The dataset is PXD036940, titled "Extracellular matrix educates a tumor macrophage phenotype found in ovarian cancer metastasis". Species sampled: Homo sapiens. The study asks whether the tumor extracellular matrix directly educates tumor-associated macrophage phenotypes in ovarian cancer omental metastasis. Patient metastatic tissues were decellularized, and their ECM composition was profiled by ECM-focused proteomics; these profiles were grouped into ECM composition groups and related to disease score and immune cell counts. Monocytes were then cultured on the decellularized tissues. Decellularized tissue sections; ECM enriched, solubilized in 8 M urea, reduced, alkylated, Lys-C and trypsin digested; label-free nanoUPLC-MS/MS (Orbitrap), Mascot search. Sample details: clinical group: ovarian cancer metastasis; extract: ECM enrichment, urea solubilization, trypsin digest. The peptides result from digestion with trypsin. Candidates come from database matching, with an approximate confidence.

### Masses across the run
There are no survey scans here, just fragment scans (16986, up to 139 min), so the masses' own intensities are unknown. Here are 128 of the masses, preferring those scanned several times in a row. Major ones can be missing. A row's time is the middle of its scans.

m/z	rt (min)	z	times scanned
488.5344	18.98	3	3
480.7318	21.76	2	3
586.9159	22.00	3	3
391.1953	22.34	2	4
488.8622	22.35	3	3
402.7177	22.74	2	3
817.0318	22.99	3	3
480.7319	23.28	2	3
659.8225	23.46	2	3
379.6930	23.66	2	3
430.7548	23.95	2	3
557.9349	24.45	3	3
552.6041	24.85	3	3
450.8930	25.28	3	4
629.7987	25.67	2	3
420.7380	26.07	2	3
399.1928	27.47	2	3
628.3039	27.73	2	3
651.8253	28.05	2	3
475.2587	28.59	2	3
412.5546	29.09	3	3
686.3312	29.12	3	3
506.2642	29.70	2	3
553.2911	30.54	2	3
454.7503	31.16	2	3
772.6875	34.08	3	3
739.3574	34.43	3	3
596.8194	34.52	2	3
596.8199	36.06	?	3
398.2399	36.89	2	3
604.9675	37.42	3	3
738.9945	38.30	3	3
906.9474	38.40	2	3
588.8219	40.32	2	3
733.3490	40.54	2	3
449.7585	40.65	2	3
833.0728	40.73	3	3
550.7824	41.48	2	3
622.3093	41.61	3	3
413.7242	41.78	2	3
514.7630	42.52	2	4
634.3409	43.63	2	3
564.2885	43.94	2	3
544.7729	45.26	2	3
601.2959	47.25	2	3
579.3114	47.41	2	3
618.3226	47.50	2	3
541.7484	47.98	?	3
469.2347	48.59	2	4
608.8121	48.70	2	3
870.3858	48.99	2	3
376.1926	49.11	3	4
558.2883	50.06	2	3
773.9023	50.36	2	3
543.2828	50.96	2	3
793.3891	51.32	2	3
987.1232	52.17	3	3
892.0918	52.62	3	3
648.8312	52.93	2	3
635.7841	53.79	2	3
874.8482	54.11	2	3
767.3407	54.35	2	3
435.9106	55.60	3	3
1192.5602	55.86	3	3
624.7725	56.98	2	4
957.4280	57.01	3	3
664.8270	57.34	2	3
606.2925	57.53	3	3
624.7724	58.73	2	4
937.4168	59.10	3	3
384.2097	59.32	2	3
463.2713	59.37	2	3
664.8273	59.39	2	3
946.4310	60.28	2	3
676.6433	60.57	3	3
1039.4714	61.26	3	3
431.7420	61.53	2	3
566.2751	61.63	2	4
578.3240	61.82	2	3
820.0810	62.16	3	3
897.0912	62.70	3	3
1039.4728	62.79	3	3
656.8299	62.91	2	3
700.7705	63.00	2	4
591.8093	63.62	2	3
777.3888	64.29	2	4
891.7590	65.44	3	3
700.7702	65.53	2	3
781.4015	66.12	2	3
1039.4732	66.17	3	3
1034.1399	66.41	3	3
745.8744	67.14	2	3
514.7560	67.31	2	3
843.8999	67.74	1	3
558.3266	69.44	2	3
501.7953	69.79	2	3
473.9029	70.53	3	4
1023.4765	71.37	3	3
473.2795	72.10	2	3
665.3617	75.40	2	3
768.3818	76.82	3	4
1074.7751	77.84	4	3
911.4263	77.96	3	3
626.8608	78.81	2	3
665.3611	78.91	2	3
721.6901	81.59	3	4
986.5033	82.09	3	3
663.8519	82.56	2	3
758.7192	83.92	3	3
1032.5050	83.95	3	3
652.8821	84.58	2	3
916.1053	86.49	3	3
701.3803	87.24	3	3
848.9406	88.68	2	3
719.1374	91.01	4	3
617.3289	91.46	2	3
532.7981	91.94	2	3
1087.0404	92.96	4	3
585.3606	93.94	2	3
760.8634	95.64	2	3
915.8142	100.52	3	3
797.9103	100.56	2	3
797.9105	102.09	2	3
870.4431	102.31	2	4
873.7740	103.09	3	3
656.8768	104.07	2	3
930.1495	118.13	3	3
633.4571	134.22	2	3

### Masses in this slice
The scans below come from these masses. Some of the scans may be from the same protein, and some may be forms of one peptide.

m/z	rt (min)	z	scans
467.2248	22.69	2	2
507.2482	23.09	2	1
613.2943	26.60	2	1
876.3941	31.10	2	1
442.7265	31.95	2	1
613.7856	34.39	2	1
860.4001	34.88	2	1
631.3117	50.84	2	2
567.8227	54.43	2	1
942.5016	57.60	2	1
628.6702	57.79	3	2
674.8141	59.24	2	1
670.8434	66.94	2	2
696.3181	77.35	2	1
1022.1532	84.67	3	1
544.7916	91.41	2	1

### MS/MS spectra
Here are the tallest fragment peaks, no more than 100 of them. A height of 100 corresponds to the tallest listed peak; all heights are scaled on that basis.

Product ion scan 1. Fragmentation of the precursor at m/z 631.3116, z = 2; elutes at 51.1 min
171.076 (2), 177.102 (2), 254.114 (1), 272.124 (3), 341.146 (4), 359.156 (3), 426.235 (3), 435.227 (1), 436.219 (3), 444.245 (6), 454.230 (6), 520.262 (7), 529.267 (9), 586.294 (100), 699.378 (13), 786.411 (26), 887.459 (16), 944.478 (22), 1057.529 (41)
Assignment: GFP(+15.99)GTSLP(+15.99)GPSGR (likely)
Source protein: Collagen alpha-1(IV) chain (COL4A1, P02462), if the peptide is right
Interpreted peaks: 171.08 (int. P(+15.99)G) | 177.10 (a2) | 254.11 (int. P(+15.99)GT-H2O) | 272.12 (int. P(+15.99)GT) | 359.16 (int. P(+15.99)GTS) | 435.23 (y9-H2O^2+) | 520.26 (y11-H2O^2+) | 529.27 (y11^2+) | 586.29 (y6) | 699.38 (y7) | 786.41 (y8) | 887.46 (y9) | 944.48 (y10) | 1057.53 (y11)

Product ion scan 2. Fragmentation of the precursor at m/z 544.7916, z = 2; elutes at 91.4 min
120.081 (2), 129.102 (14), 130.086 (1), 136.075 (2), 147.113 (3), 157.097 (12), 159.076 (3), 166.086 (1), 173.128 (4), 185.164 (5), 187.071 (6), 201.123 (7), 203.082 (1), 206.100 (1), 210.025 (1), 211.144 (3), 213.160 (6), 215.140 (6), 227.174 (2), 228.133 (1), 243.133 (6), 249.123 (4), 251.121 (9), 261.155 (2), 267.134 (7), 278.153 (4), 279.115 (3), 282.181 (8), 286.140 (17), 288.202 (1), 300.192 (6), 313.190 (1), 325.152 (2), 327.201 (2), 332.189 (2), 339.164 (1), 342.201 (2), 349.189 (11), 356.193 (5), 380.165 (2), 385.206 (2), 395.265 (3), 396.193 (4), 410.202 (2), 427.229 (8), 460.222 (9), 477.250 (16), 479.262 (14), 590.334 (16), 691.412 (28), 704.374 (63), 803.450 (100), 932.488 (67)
Assignment: (+43.01)-LEVNLQAMK (very likely)
Source protein: Myosin-9 (MYH9, P35579)
Interpreted peaks: 129.10 (a1) | 130.09 (y1-NH3) | 147.11 (y1) | 157.10 (b1) | 228.13 (int. NL) | 278.15 (y2) | 286.14 (b2) | 313.19 (int. LQA) | 327.20 (int. VNL) | 349.19 (y3) | 356.19 (int. NLQ) | 385.21 (b3) | 427.23 (int. NLQA) | 460.22 (y4-NH3) | 477.25 (y4) | 590.33 (y5) | 704.37 (y6) | 803.45 (y7) | 932.49 (y8)

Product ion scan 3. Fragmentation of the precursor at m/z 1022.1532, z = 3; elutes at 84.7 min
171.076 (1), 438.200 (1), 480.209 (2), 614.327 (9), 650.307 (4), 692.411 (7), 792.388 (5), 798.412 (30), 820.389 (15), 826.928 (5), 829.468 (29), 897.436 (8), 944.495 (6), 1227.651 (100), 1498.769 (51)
Assignment: GFP(+15.99)GPP(+15.99)GPDGLP(+15.99)GSMGPP(+15.99)GTPSVDHGFLVTR (long shot)
Source protein: Collagen alpha-1(IV) chain (COL4A1, P02462), if the peptide is right
Interpreted peaks: 171.08 (int. P(+15.99)G) | 438.20 (int. P(+15.99)GPP(+15.99)G) | 480.21 (int. PP(+15.99)GPD) | 614.33 (y11^2+) | 692.41 (y6) | 798.41 (y15^2+) | 826.93 (y16^2+) | 829.47 (y7) | 944.50 (y8) | 1227.65 (y11) | 1498.77 (y14)

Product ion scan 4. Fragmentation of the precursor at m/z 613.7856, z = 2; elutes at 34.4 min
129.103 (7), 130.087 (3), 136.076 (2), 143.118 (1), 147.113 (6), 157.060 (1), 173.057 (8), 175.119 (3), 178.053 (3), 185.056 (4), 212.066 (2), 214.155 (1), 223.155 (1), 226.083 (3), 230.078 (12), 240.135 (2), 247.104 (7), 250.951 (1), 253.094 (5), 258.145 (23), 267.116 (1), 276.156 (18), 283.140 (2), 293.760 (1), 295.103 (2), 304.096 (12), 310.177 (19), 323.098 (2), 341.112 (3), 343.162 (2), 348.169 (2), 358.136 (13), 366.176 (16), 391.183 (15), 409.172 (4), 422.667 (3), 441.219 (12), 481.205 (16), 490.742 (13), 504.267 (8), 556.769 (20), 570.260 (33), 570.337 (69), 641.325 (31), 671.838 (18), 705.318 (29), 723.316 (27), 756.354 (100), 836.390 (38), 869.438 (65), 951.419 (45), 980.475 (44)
Assignment: NN(+0.98)QIDHIDEK (likely); else N(+0.98)NQIDHIDEK (long shot)
Source protein: Lumican (LUM, P51884)
Interpreted peaks for the first candidate: 129.10 (y1-H2O) | 130.09 (y1-NH3) | 147.11 (y1) | 212.07 (b2-H2O) | 230.08 (b2) | 253.09 (int. DH) | 258.15 (y2-H2O) | 276.16 (y2) | 341.11 (b3-NH3) | 358.14 (b3) | 366.18 (int. IDH) | 391.18 (y3) | 481.21 (int. DHID) | 490.74 (y8-NH3^2+) | 504.27 (y4) | 556.77 (y9^2+) | 641.33 (y5) | 756.35 (y6) | 836.39 (b7) | 869.44 (y7) | 951.42 (b8) | 980.48 (y8-NH3)

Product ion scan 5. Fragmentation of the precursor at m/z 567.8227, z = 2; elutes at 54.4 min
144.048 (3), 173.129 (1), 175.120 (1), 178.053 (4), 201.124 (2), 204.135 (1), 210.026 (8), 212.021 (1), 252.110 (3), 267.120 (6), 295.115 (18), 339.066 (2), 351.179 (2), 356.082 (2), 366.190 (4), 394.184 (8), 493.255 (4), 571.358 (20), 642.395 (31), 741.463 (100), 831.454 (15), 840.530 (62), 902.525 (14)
Assignment: (+43.01)-GGHVVAPVLSR (likely)
Source protein: Glutathione hydrolase 5 proenzyme (GGT5, P36269), if the peptide is right
Interpreted peaks: 173.13 (int. LS-CO) | 175.12 (y1) | 201.12 (int. LS) | 267.12 (a3) | 295.12 (b3) | 366.19 (a4) | 394.18 (b4) | 493.26 (b5) | 571.36 (y5) | 642.40 (y6) | 741.46 (y7) | 840.53 (y8)

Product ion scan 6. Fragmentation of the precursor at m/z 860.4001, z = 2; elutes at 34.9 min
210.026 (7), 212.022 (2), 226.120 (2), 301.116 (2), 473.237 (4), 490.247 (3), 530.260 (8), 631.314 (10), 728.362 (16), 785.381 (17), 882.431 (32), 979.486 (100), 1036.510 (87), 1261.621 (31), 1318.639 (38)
Assignment: NGETGPQGPPGPTGPGGDK (near certain)
Source protein: Collagen alpha-1(III) chain (COL3A1, P02461)
Interpreted peaks: 226.12 (int. PQ) | 301.12 (b3) | 473.24 (y5) | 490.25 (y11^2+) | 530.26 (y6) | 631.31 (y7) | 728.36 (y8) | 785.38 (y9) | 882.43 (y10) | 979.49 (y11) | 1036.51 (y12) | 1261.62 (y14) | 1318.64 (y15)

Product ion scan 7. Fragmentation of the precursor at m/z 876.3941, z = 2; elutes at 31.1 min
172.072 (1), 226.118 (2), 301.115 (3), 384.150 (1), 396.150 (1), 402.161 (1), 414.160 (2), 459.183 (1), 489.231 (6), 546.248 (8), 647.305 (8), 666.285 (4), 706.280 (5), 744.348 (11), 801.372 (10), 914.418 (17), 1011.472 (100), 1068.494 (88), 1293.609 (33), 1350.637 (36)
Against scan 6, this peptide measures about 31.99 Da heavier. Recurring here: that scan's b3. Shifted by that mass: scan 6's y10 to 914.42, y11 to 1011.47, y12 to 1068.49, y14 to 1293.61, y15 to 1350.64.
Assignment: NGETGPQGPP(+15.99)GPTGP(+15.99)GGDK (likely)
Source protein: Collagen alpha-1(III) chain (COL3A1, P02461), if the peptide is right
Interpreted peaks: 172.07 (b2) | 226.12 (int. PQ) | 301.12 (b3) | 384.15 (b4-H2O) | 402.16 (b4) | 459.18 (b5) | 489.23 (y5) | 546.25 (y6) | 647.31 (y7) | 666.29 (b7-H2O) | 744.35 (y8) | 801.37 (y9) | 914.42 (y10) | 1011.47 (y11) | 1068.49 (y12) | 1293.61 (y14) | 1350.64 (y15)

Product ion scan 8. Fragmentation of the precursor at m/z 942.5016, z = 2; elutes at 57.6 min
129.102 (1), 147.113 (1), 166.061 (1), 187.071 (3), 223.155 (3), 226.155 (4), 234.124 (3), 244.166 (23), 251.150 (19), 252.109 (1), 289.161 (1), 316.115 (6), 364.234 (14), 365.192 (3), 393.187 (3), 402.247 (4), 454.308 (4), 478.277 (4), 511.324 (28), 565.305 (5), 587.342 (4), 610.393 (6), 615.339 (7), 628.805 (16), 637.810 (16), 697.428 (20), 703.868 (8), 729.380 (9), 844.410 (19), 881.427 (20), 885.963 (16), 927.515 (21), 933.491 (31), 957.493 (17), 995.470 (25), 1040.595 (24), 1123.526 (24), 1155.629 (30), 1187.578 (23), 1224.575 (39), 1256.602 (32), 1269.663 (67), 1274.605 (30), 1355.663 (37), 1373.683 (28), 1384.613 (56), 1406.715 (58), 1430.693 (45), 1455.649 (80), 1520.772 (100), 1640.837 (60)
Assignment: LHINHNN(+0.98)LTESVGPLPK (near certain)
Source protein: Lumican (LUM, P51884)
Interpreted peaks: 129.10 (y1-H2O) | 147.11 (y1) | 223.16 (a2) | 226.16 (y2-H2O) | 244.17 (y2) | 251.15 (b2) | 252.11 (int. NH) | 364.23 (b3) | 365.19 (int. HIN) | 454.31 (y4) | 478.28 (b4) | 511.32 (y5) | 587.34 (a5) | 610.39 (y6) | 615.34 (b5) | 628.81 (b11-H2O^2+) | 637.81 (b11^2+) | 697.43 (y7) | 703.87 (y13^2+) | 729.38 (b6) | 844.41 (b7) | 885.96 (y16^2+) | 927.52 (y9) | 933.49 (parent-H2O^2+) | 957.49 (b8) | 1040.60 (y10) | 1155.63 (y11) | 1187.58 (b10) | 1256.60 (b11-H2O) | 1269.66 (y12) | 1274.61 (b11) | 1355.66 (b12-H2O) | 1373.68 (b12) | 1406.72 (y13) | 1430.69 (b13) | 1520.77 (y14) | 1640.84 (b15)

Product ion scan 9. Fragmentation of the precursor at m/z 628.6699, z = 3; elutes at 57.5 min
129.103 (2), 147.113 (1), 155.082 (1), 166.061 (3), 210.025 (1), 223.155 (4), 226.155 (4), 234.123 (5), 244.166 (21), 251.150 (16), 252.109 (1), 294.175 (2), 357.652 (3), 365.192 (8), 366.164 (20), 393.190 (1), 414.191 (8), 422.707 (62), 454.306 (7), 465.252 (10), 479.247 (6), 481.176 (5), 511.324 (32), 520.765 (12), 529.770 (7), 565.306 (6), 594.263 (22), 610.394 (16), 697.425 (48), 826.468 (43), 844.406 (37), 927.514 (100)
Same neutral mass as scan 8, at another charge and at about the same time. Recurring here: scan 8's b7, y1, y2, y4, y5, y6, y7 and y9.
Assignment: LHINHNN(+0.98)LTESVGPLPK (likely); else LHIN(+0.98)HNNLTESVGPLPK (long shot); else LHINHN(+0.98)NLTESVGPLPK (long shot)
Source protein: Lumican (LUM, P51884)
Interpreted peaks for the first candidate: 129.10 (y1-H2O) | 147.11 (y1) | 155.08 (int. GP) | 223.16 (a2) | 226.16 (y2-H2O) | 244.17 (y2) | 251.15 (b2) | 252.11 (int. NH) | 365.19 (b6^2+) | 414.19 (b7-NH3^2+) | 422.71 (b7^2+) | 454.31 (y4) | 479.25 (b8^2+) | 481.18 (int. NHNN(+0.98)) | 511.32 (y5) | 520.77 (b9-H2O^2+) | 529.77 (b9^2+) | 610.39 (y6) | 697.43 (y7) | 826.47 (y8) | 844.41 (b7) | 927.51 (y9)

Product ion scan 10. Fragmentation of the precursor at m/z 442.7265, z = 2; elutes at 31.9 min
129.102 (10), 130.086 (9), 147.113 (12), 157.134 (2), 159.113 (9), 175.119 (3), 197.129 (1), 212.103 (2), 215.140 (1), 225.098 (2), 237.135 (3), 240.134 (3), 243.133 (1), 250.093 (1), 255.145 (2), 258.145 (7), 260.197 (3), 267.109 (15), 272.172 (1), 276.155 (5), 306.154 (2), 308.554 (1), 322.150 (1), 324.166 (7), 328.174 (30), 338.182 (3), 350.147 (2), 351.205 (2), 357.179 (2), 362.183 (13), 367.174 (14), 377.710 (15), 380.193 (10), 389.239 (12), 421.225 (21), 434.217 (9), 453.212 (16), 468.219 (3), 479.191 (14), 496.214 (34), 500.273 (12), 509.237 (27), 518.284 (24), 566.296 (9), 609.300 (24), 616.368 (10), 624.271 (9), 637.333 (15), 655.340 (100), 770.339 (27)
Assignment: (+43.01)-SVHELEK (very likely)
Source protein: Myosin-9 (MYH9, P35579)
Interpreted peaks: 129.10 (y1-H2O) | 130.09 (y1-NH3) | 147.11 (y1) | 212.10 (b2-H2O) | 215.14 (int. EL-CO) | 237.14 (int. VH) | 243.13 (int. EL) | 258.15 (y2-H2O) | 267.11 (int. HE) | 276.16 (y2) | 328.17 (y5^2+) | 362.18 (int. HEL-H2O) | 367.17 (b3) | 377.71 (y6^2+) | 380.19 (int. HEL) | 389.24 (y3) | 434.22 (parent-NH3^2+) | 468.22 (a4) | 496.21 (b4) | 500.27 (y4-H2O) | 509.24 (int. HELE) | 518.28 (y4) | 609.30 (b5) | 637.33 (y5-H2O) | 655.34 (y5)

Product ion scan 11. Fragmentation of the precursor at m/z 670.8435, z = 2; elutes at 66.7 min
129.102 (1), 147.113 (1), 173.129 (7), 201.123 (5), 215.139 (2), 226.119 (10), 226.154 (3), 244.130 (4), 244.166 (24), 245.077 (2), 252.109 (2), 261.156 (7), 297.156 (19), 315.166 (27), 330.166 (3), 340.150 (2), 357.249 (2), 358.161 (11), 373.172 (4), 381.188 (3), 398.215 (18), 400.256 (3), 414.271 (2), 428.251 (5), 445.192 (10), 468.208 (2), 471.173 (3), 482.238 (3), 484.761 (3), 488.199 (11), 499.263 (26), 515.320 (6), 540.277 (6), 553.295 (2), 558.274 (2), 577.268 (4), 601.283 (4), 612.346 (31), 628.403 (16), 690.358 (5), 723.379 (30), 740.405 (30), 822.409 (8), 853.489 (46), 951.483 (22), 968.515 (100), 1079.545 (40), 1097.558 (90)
Assignment: (+43.01)-SLEDLQLTHNK (very likely)
Source protein: Lumican (LUM, P51884)
Interpreted peaks: 129.10 (y1-H2O) | 147.11 (y1) | 215.14 (int. LT) | 226.12 (b2-H2O) | 244.13 (b2) | 245.08 (int. ED) | 252.11 (int. HN) | 261.16 (y2) | 340.15 (int. LED-H2O) | 358.16 (int. LED) | 373.17 (b3) | 381.19 (y3-NH3) | 398.22 (y3) | 482.24 (y4-NH3) | 484.76 (y8^2+) | 488.20 (b4) | 499.26 (y4) | 540.28 (y9-H2O^2+) | 601.28 (b5) | 612.35 (y5) | 723.38 (y6-NH3) | 740.41 (y6) | 853.49 (y7) | 951.48 (y8-NH3) | 968.52 (y8) | 1079.55 (y9-H2O) | 1097.56 (y9)

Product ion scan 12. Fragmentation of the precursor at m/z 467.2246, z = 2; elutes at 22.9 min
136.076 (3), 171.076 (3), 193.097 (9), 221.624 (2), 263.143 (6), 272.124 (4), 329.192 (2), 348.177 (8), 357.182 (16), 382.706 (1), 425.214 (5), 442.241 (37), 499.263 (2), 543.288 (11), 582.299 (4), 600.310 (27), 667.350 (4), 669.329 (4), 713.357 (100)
Assignment: GYP(+15.99)GTP(+15.99)GPR (very likely)
Source protein: Collagen alpha-1(IV) chain (COL4A1, P02462)
Interpreted peaks: 136.08 (immonium Y) | 171.08 (int. P(+15.99)G) | 193.10 (a2) | 221.62 (y4^2+) | 263.14 (y5-H2O^2+) | 272.12 (int. P(+15.99)GT) | 329.19 (y3) | 348.18 (y7-H2O^2+) | 357.18 (y7^2+) | 425.21 (y4-NH3) | 442.24 (y4) | 543.29 (y5) | 582.30 (y6-H2O) | 600.31 (y6) | 713.36 (y7)

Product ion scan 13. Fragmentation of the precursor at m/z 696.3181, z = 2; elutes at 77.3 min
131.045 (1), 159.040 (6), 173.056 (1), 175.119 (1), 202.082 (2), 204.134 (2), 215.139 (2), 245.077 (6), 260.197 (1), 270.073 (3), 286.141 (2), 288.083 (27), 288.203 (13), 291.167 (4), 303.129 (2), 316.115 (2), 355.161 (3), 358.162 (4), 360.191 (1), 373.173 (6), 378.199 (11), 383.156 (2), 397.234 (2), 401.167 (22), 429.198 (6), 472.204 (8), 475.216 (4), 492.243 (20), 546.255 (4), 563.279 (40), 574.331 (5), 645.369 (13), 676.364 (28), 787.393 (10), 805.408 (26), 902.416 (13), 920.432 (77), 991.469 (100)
Assignment: (+43.01)-DELADEIANSSGK (very likely)
Source protein: Myosin-9 (MYH9, P35579)
Interpreted peaks: 131.05 (a1) | 159.04 (b1) | 202.08 (int. NS) | 204.13 (y2) | 245.08 (int. DE) | 270.07 (b2-H2O) | 288.08 (b2) | 291.17 (y3) | 316.12 (int. ADE) | 358.16 (int. DEI) | 360.19 (y4-H2O) | 373.17 (a3) | 378.20 (y4) | 383.16 (b3-H2O) | 401.17 (b3) | 429.20 (int. ELAD) | 472.20 (b4) | 475.22 (y5-NH3) | 492.24 (y5) | 546.26 (y6-NH3) | 563.28 (y6) | 676.36 (y7) | 787.39 (y8-H2O) | 805.41 (y8) | 902.42 (y9-H2O) | 920.43 (y9) | 991.47 (y10)

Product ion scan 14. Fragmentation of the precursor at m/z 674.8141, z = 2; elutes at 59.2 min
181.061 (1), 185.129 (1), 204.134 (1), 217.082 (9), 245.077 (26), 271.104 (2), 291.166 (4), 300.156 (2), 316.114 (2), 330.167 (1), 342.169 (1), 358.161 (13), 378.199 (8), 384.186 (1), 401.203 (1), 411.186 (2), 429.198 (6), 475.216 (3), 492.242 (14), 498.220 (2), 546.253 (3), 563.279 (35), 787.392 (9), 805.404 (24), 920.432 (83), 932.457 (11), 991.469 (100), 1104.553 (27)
Relative to scan 13, the neutral mass is about 43.01 Da lighter. Recurring here: scan 13's y2, y3, y4, y5, y6, y8, y9 and y10. Shifted by that mass: scan 13's b2 to 245.08, b3 to 358.16, b4 to 429.20.
Assignment: DELADEIANSSGK (near certain)
Source protein: Myosin-9 (MYH9, P35579)
Interpreted peaks: 185.13 (int. LA) | 204.13 (y2) | 217.08 (a2) | 245.08 (b2) | 291.17 (y3) | 300.16 (int. LAD) | 316.11 (int. ADE) | 330.17 (a3) | 358.16 (b3) | 378.20 (y4) | 401.20 (a4) | 411.19 (b4-H2O) | 429.20 (b4) | 475.22 (y5-NH3) | 492.24 (y5) | 546.25 (y6-NH3) | 563.28 (y6) | 787.39 (y8-H2O) | 805.40 (y8) | 920.43 (y9) | 991.47 (y10) | 1104.55 (y11)

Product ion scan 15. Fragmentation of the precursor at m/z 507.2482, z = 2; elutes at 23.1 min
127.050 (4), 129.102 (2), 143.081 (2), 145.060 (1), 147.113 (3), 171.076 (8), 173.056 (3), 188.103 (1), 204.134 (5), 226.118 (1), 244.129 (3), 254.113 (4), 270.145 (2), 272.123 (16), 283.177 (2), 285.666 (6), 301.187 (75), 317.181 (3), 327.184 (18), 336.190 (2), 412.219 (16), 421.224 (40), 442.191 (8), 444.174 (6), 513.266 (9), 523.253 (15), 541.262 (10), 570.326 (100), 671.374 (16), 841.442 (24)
Assignment: GDP(+15.99)GTP(+15.99)GVPGK (likely)
Source protein: Collagen alpha-1(IV) chain (COL4A1, P02462), if the peptide is right
Interpreted peaks: 129.10 (y1-H2O) | 143.08 (int. P(+15.99)G-CO) | 145.06 (a2) | 147.11 (y1) | 171.08 (int. P(+15.99)G) | 173.06 (b2) | 204.13 (y2) | 254.11 (int. P(+15.99)GT-H2O) | 270.15 (int. P(+15.99)GV) | 272.12 (int. P(+15.99)GT) | 283.18 (y3-H2O) | 285.67 (y6^2+) | 301.19 (y3) | 327.18 (y7-H2O^2+) | 336.19 (y7^2+) | 412.22 (y9-H2O^2+) | 421.22 (y9^2+) | 442.19 (int. P(+15.99)GTP(+15.99)G) | 444.17 (b5) | 541.26 (int. P(+15.99)GTP(+15.99)GV) | 570.33 (y6) | 671.37 (y7) | 841.44 (y9)

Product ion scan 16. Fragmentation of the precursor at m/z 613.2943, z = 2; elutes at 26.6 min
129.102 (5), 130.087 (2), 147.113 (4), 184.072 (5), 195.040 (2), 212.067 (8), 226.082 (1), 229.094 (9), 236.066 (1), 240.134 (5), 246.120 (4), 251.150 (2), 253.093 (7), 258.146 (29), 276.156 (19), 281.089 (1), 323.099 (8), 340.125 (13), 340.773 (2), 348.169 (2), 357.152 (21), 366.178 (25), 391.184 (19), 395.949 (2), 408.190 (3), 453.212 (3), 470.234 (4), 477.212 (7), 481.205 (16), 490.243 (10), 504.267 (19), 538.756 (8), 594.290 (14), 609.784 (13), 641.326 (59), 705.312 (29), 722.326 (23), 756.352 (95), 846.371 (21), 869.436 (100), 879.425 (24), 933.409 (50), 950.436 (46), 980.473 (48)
Assignment: NNQIDHIDEK (near certain)
Source protein: Lumican (LUM, P51884)
Interpreted peaks: 129.10 (y1-H2O) | 130.09 (y1-NH3) | 147.11 (y1) | 212.07 (b2-NH3) | 229.09 (b2) | 251.15 (int. HI) | 253.09 (int. DH) | 258.15 (y2-H2O) | 276.16 (y2) | 340.13 (b3-NH3) | 357.15 (b3) | 366.18 (int. IDH) | 391.18 (y3) | 453.21 (b4-NH3) | 470.23 (b4) | 481.21 (int. DHID) | 490.24 (y8-H2O^2+) | 504.27 (y4) | 641.33 (y5) | 722.33 (b6) | 756.35 (y6) | 869.44 (y7) | 933.41 (b8-NH3) | 950.44 (b8) | 980.47 (y8-NH3)

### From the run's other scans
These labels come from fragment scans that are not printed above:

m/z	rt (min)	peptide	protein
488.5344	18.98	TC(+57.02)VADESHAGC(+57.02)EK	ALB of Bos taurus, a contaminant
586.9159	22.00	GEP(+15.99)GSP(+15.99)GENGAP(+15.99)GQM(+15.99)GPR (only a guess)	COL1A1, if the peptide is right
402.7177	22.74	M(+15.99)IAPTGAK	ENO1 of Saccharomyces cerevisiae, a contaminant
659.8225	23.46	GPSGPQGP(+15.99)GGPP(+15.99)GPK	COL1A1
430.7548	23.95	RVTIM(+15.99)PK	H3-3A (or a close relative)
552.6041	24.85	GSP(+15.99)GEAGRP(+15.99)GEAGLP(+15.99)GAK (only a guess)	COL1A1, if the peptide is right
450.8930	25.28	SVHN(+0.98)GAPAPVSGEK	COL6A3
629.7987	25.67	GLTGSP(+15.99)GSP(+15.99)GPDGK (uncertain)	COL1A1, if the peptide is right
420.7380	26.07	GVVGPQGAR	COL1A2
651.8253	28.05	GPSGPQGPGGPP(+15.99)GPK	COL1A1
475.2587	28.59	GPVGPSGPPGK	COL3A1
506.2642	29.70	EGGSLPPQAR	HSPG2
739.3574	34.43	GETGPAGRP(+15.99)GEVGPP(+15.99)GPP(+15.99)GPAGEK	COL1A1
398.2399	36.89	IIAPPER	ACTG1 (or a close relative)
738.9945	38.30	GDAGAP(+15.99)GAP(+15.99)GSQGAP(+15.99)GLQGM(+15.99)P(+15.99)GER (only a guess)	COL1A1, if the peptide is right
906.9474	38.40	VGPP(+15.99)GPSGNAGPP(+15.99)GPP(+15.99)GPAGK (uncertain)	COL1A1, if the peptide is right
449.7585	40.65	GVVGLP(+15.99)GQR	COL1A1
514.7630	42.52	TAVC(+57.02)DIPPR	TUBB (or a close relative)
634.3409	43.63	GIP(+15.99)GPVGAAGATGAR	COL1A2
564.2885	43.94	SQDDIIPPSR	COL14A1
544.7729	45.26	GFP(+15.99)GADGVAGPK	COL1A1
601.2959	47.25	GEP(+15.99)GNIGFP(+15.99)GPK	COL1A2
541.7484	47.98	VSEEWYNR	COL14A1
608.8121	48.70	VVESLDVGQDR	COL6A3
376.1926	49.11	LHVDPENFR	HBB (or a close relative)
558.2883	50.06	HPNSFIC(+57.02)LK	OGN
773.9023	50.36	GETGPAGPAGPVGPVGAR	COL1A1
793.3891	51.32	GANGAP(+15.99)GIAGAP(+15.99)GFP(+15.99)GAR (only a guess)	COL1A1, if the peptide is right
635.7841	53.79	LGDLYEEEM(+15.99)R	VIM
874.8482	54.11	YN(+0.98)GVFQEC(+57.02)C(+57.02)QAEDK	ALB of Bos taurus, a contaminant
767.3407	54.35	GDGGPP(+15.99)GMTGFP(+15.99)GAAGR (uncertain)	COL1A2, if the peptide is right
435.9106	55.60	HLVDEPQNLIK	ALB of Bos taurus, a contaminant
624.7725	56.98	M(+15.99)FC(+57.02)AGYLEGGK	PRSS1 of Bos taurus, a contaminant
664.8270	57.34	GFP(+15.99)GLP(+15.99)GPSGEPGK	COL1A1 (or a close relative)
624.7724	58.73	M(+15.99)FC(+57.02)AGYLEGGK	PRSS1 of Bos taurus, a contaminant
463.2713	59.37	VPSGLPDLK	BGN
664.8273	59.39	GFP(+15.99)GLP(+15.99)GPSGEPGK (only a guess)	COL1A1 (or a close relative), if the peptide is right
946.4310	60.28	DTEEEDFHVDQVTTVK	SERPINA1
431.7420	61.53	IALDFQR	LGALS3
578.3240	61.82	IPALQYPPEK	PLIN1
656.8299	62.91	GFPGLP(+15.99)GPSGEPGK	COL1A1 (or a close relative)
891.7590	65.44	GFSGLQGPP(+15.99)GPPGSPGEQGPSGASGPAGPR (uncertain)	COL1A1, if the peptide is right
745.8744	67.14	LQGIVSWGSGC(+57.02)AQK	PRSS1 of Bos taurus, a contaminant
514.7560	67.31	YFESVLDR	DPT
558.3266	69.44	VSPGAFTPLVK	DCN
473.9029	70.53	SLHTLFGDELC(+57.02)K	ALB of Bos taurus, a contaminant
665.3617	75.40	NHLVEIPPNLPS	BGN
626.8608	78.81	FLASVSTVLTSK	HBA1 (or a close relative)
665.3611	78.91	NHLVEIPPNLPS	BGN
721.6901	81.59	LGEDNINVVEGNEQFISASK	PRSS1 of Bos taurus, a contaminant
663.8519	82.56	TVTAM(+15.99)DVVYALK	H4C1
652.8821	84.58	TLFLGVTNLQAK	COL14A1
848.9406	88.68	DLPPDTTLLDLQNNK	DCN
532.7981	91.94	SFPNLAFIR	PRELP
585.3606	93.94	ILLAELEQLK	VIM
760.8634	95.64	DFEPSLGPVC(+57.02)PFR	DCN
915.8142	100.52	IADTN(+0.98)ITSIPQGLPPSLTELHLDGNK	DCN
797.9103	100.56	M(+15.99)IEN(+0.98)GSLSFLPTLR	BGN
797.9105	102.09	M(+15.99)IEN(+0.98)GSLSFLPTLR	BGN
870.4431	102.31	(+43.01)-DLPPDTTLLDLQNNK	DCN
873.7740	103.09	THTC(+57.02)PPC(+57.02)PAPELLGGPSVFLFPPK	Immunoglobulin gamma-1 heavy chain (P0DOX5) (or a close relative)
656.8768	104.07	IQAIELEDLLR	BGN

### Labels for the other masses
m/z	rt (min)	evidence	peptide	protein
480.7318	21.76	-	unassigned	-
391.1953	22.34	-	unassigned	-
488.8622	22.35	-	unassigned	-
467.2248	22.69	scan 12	GYP(+15.99)GTP(+15.99)GPR	COL4A1
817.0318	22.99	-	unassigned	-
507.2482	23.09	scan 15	GDP(+15.99)GTP(+15.99)GVPGK (uncertain)	COL4A1, if the peptide is right
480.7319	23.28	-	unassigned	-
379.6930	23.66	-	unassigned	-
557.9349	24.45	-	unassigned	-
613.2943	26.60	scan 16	NNQIDHIDEK	LUM
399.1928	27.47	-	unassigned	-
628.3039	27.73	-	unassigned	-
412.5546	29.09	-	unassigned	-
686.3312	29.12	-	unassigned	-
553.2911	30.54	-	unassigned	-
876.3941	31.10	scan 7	NGETGPQGPP(+15.99)GPTGP(+15.99)GGDK (uncertain)	COL3A1, if the peptide is right
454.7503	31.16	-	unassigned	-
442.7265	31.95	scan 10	(+43.01)-SVHELEK	MYH9
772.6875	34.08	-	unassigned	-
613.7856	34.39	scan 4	NN(+0.98)QIDHIDEK (site uncertain)	LUM
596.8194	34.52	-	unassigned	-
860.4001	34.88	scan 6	NGETGPQGPPGPTGPGGDK	COL3A1
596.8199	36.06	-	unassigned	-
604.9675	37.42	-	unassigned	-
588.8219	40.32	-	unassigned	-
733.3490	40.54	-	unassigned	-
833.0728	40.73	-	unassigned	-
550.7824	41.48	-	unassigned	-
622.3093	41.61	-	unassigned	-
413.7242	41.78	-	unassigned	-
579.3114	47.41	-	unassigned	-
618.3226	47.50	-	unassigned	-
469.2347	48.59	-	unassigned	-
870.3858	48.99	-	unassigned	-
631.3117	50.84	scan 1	GFP(+15.99)GTSLP(+15.99)GPSGR (uncertain)	COL4A1, if the peptide is right
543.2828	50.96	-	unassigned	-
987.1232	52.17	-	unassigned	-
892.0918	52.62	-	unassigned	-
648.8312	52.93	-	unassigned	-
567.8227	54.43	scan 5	(+43.01)-GGHVVAPVLSR (uncertain)	GGT5, if the peptide is right
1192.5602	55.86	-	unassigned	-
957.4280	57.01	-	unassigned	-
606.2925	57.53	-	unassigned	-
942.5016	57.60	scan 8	LHINHNN(+0.98)LTESVGPLPK	LUM
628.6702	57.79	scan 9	LHINHNN(+0.98)LTESVGPLPK (site uncertain)	LUM
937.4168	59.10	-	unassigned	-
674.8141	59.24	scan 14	DELADEIANSSGK	MYH9
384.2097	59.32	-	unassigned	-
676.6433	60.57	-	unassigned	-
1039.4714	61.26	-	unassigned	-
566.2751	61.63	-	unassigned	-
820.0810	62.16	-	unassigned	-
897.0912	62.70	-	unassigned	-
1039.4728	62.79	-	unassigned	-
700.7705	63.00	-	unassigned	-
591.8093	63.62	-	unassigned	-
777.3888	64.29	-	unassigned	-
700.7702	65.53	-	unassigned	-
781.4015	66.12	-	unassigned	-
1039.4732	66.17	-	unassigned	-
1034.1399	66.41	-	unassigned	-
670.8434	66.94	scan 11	(+43.01)-SLEDLQLTHNK	LUM
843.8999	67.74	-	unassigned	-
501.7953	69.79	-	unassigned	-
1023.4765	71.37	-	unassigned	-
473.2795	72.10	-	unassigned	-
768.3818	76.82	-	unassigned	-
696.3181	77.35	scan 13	(+43.01)-DELADEIANSSGK	MYH9
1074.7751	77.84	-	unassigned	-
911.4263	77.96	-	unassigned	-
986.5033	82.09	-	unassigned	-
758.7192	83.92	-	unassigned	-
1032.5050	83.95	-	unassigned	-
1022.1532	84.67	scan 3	GFP(+15.99)GPP(+15.99)GPDGLP(+15.99)GSMGPP(+15.99)GTPSVDHGFLVTR (only a guess)	COL4A1, if the peptide is right
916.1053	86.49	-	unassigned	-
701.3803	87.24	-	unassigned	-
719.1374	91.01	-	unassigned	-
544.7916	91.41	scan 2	(+43.01)-LEVNLQAMK	MYH9
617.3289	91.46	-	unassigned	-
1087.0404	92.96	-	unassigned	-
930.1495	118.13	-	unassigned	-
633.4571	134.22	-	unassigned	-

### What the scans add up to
- Scans 2, 10, 13 and 14: 3 peptides of Myosin-9 (MYH9, P35579). These scans cover residues 1519-1525, 1558-1566 and 1704-1716 of its 1960 residues.
- Scans 4, 8, 9, 11 and 16: 3 peptides of Lumican (LUM, P51884). These scans cover residues 75-84 and 121-148 of its 338 residues.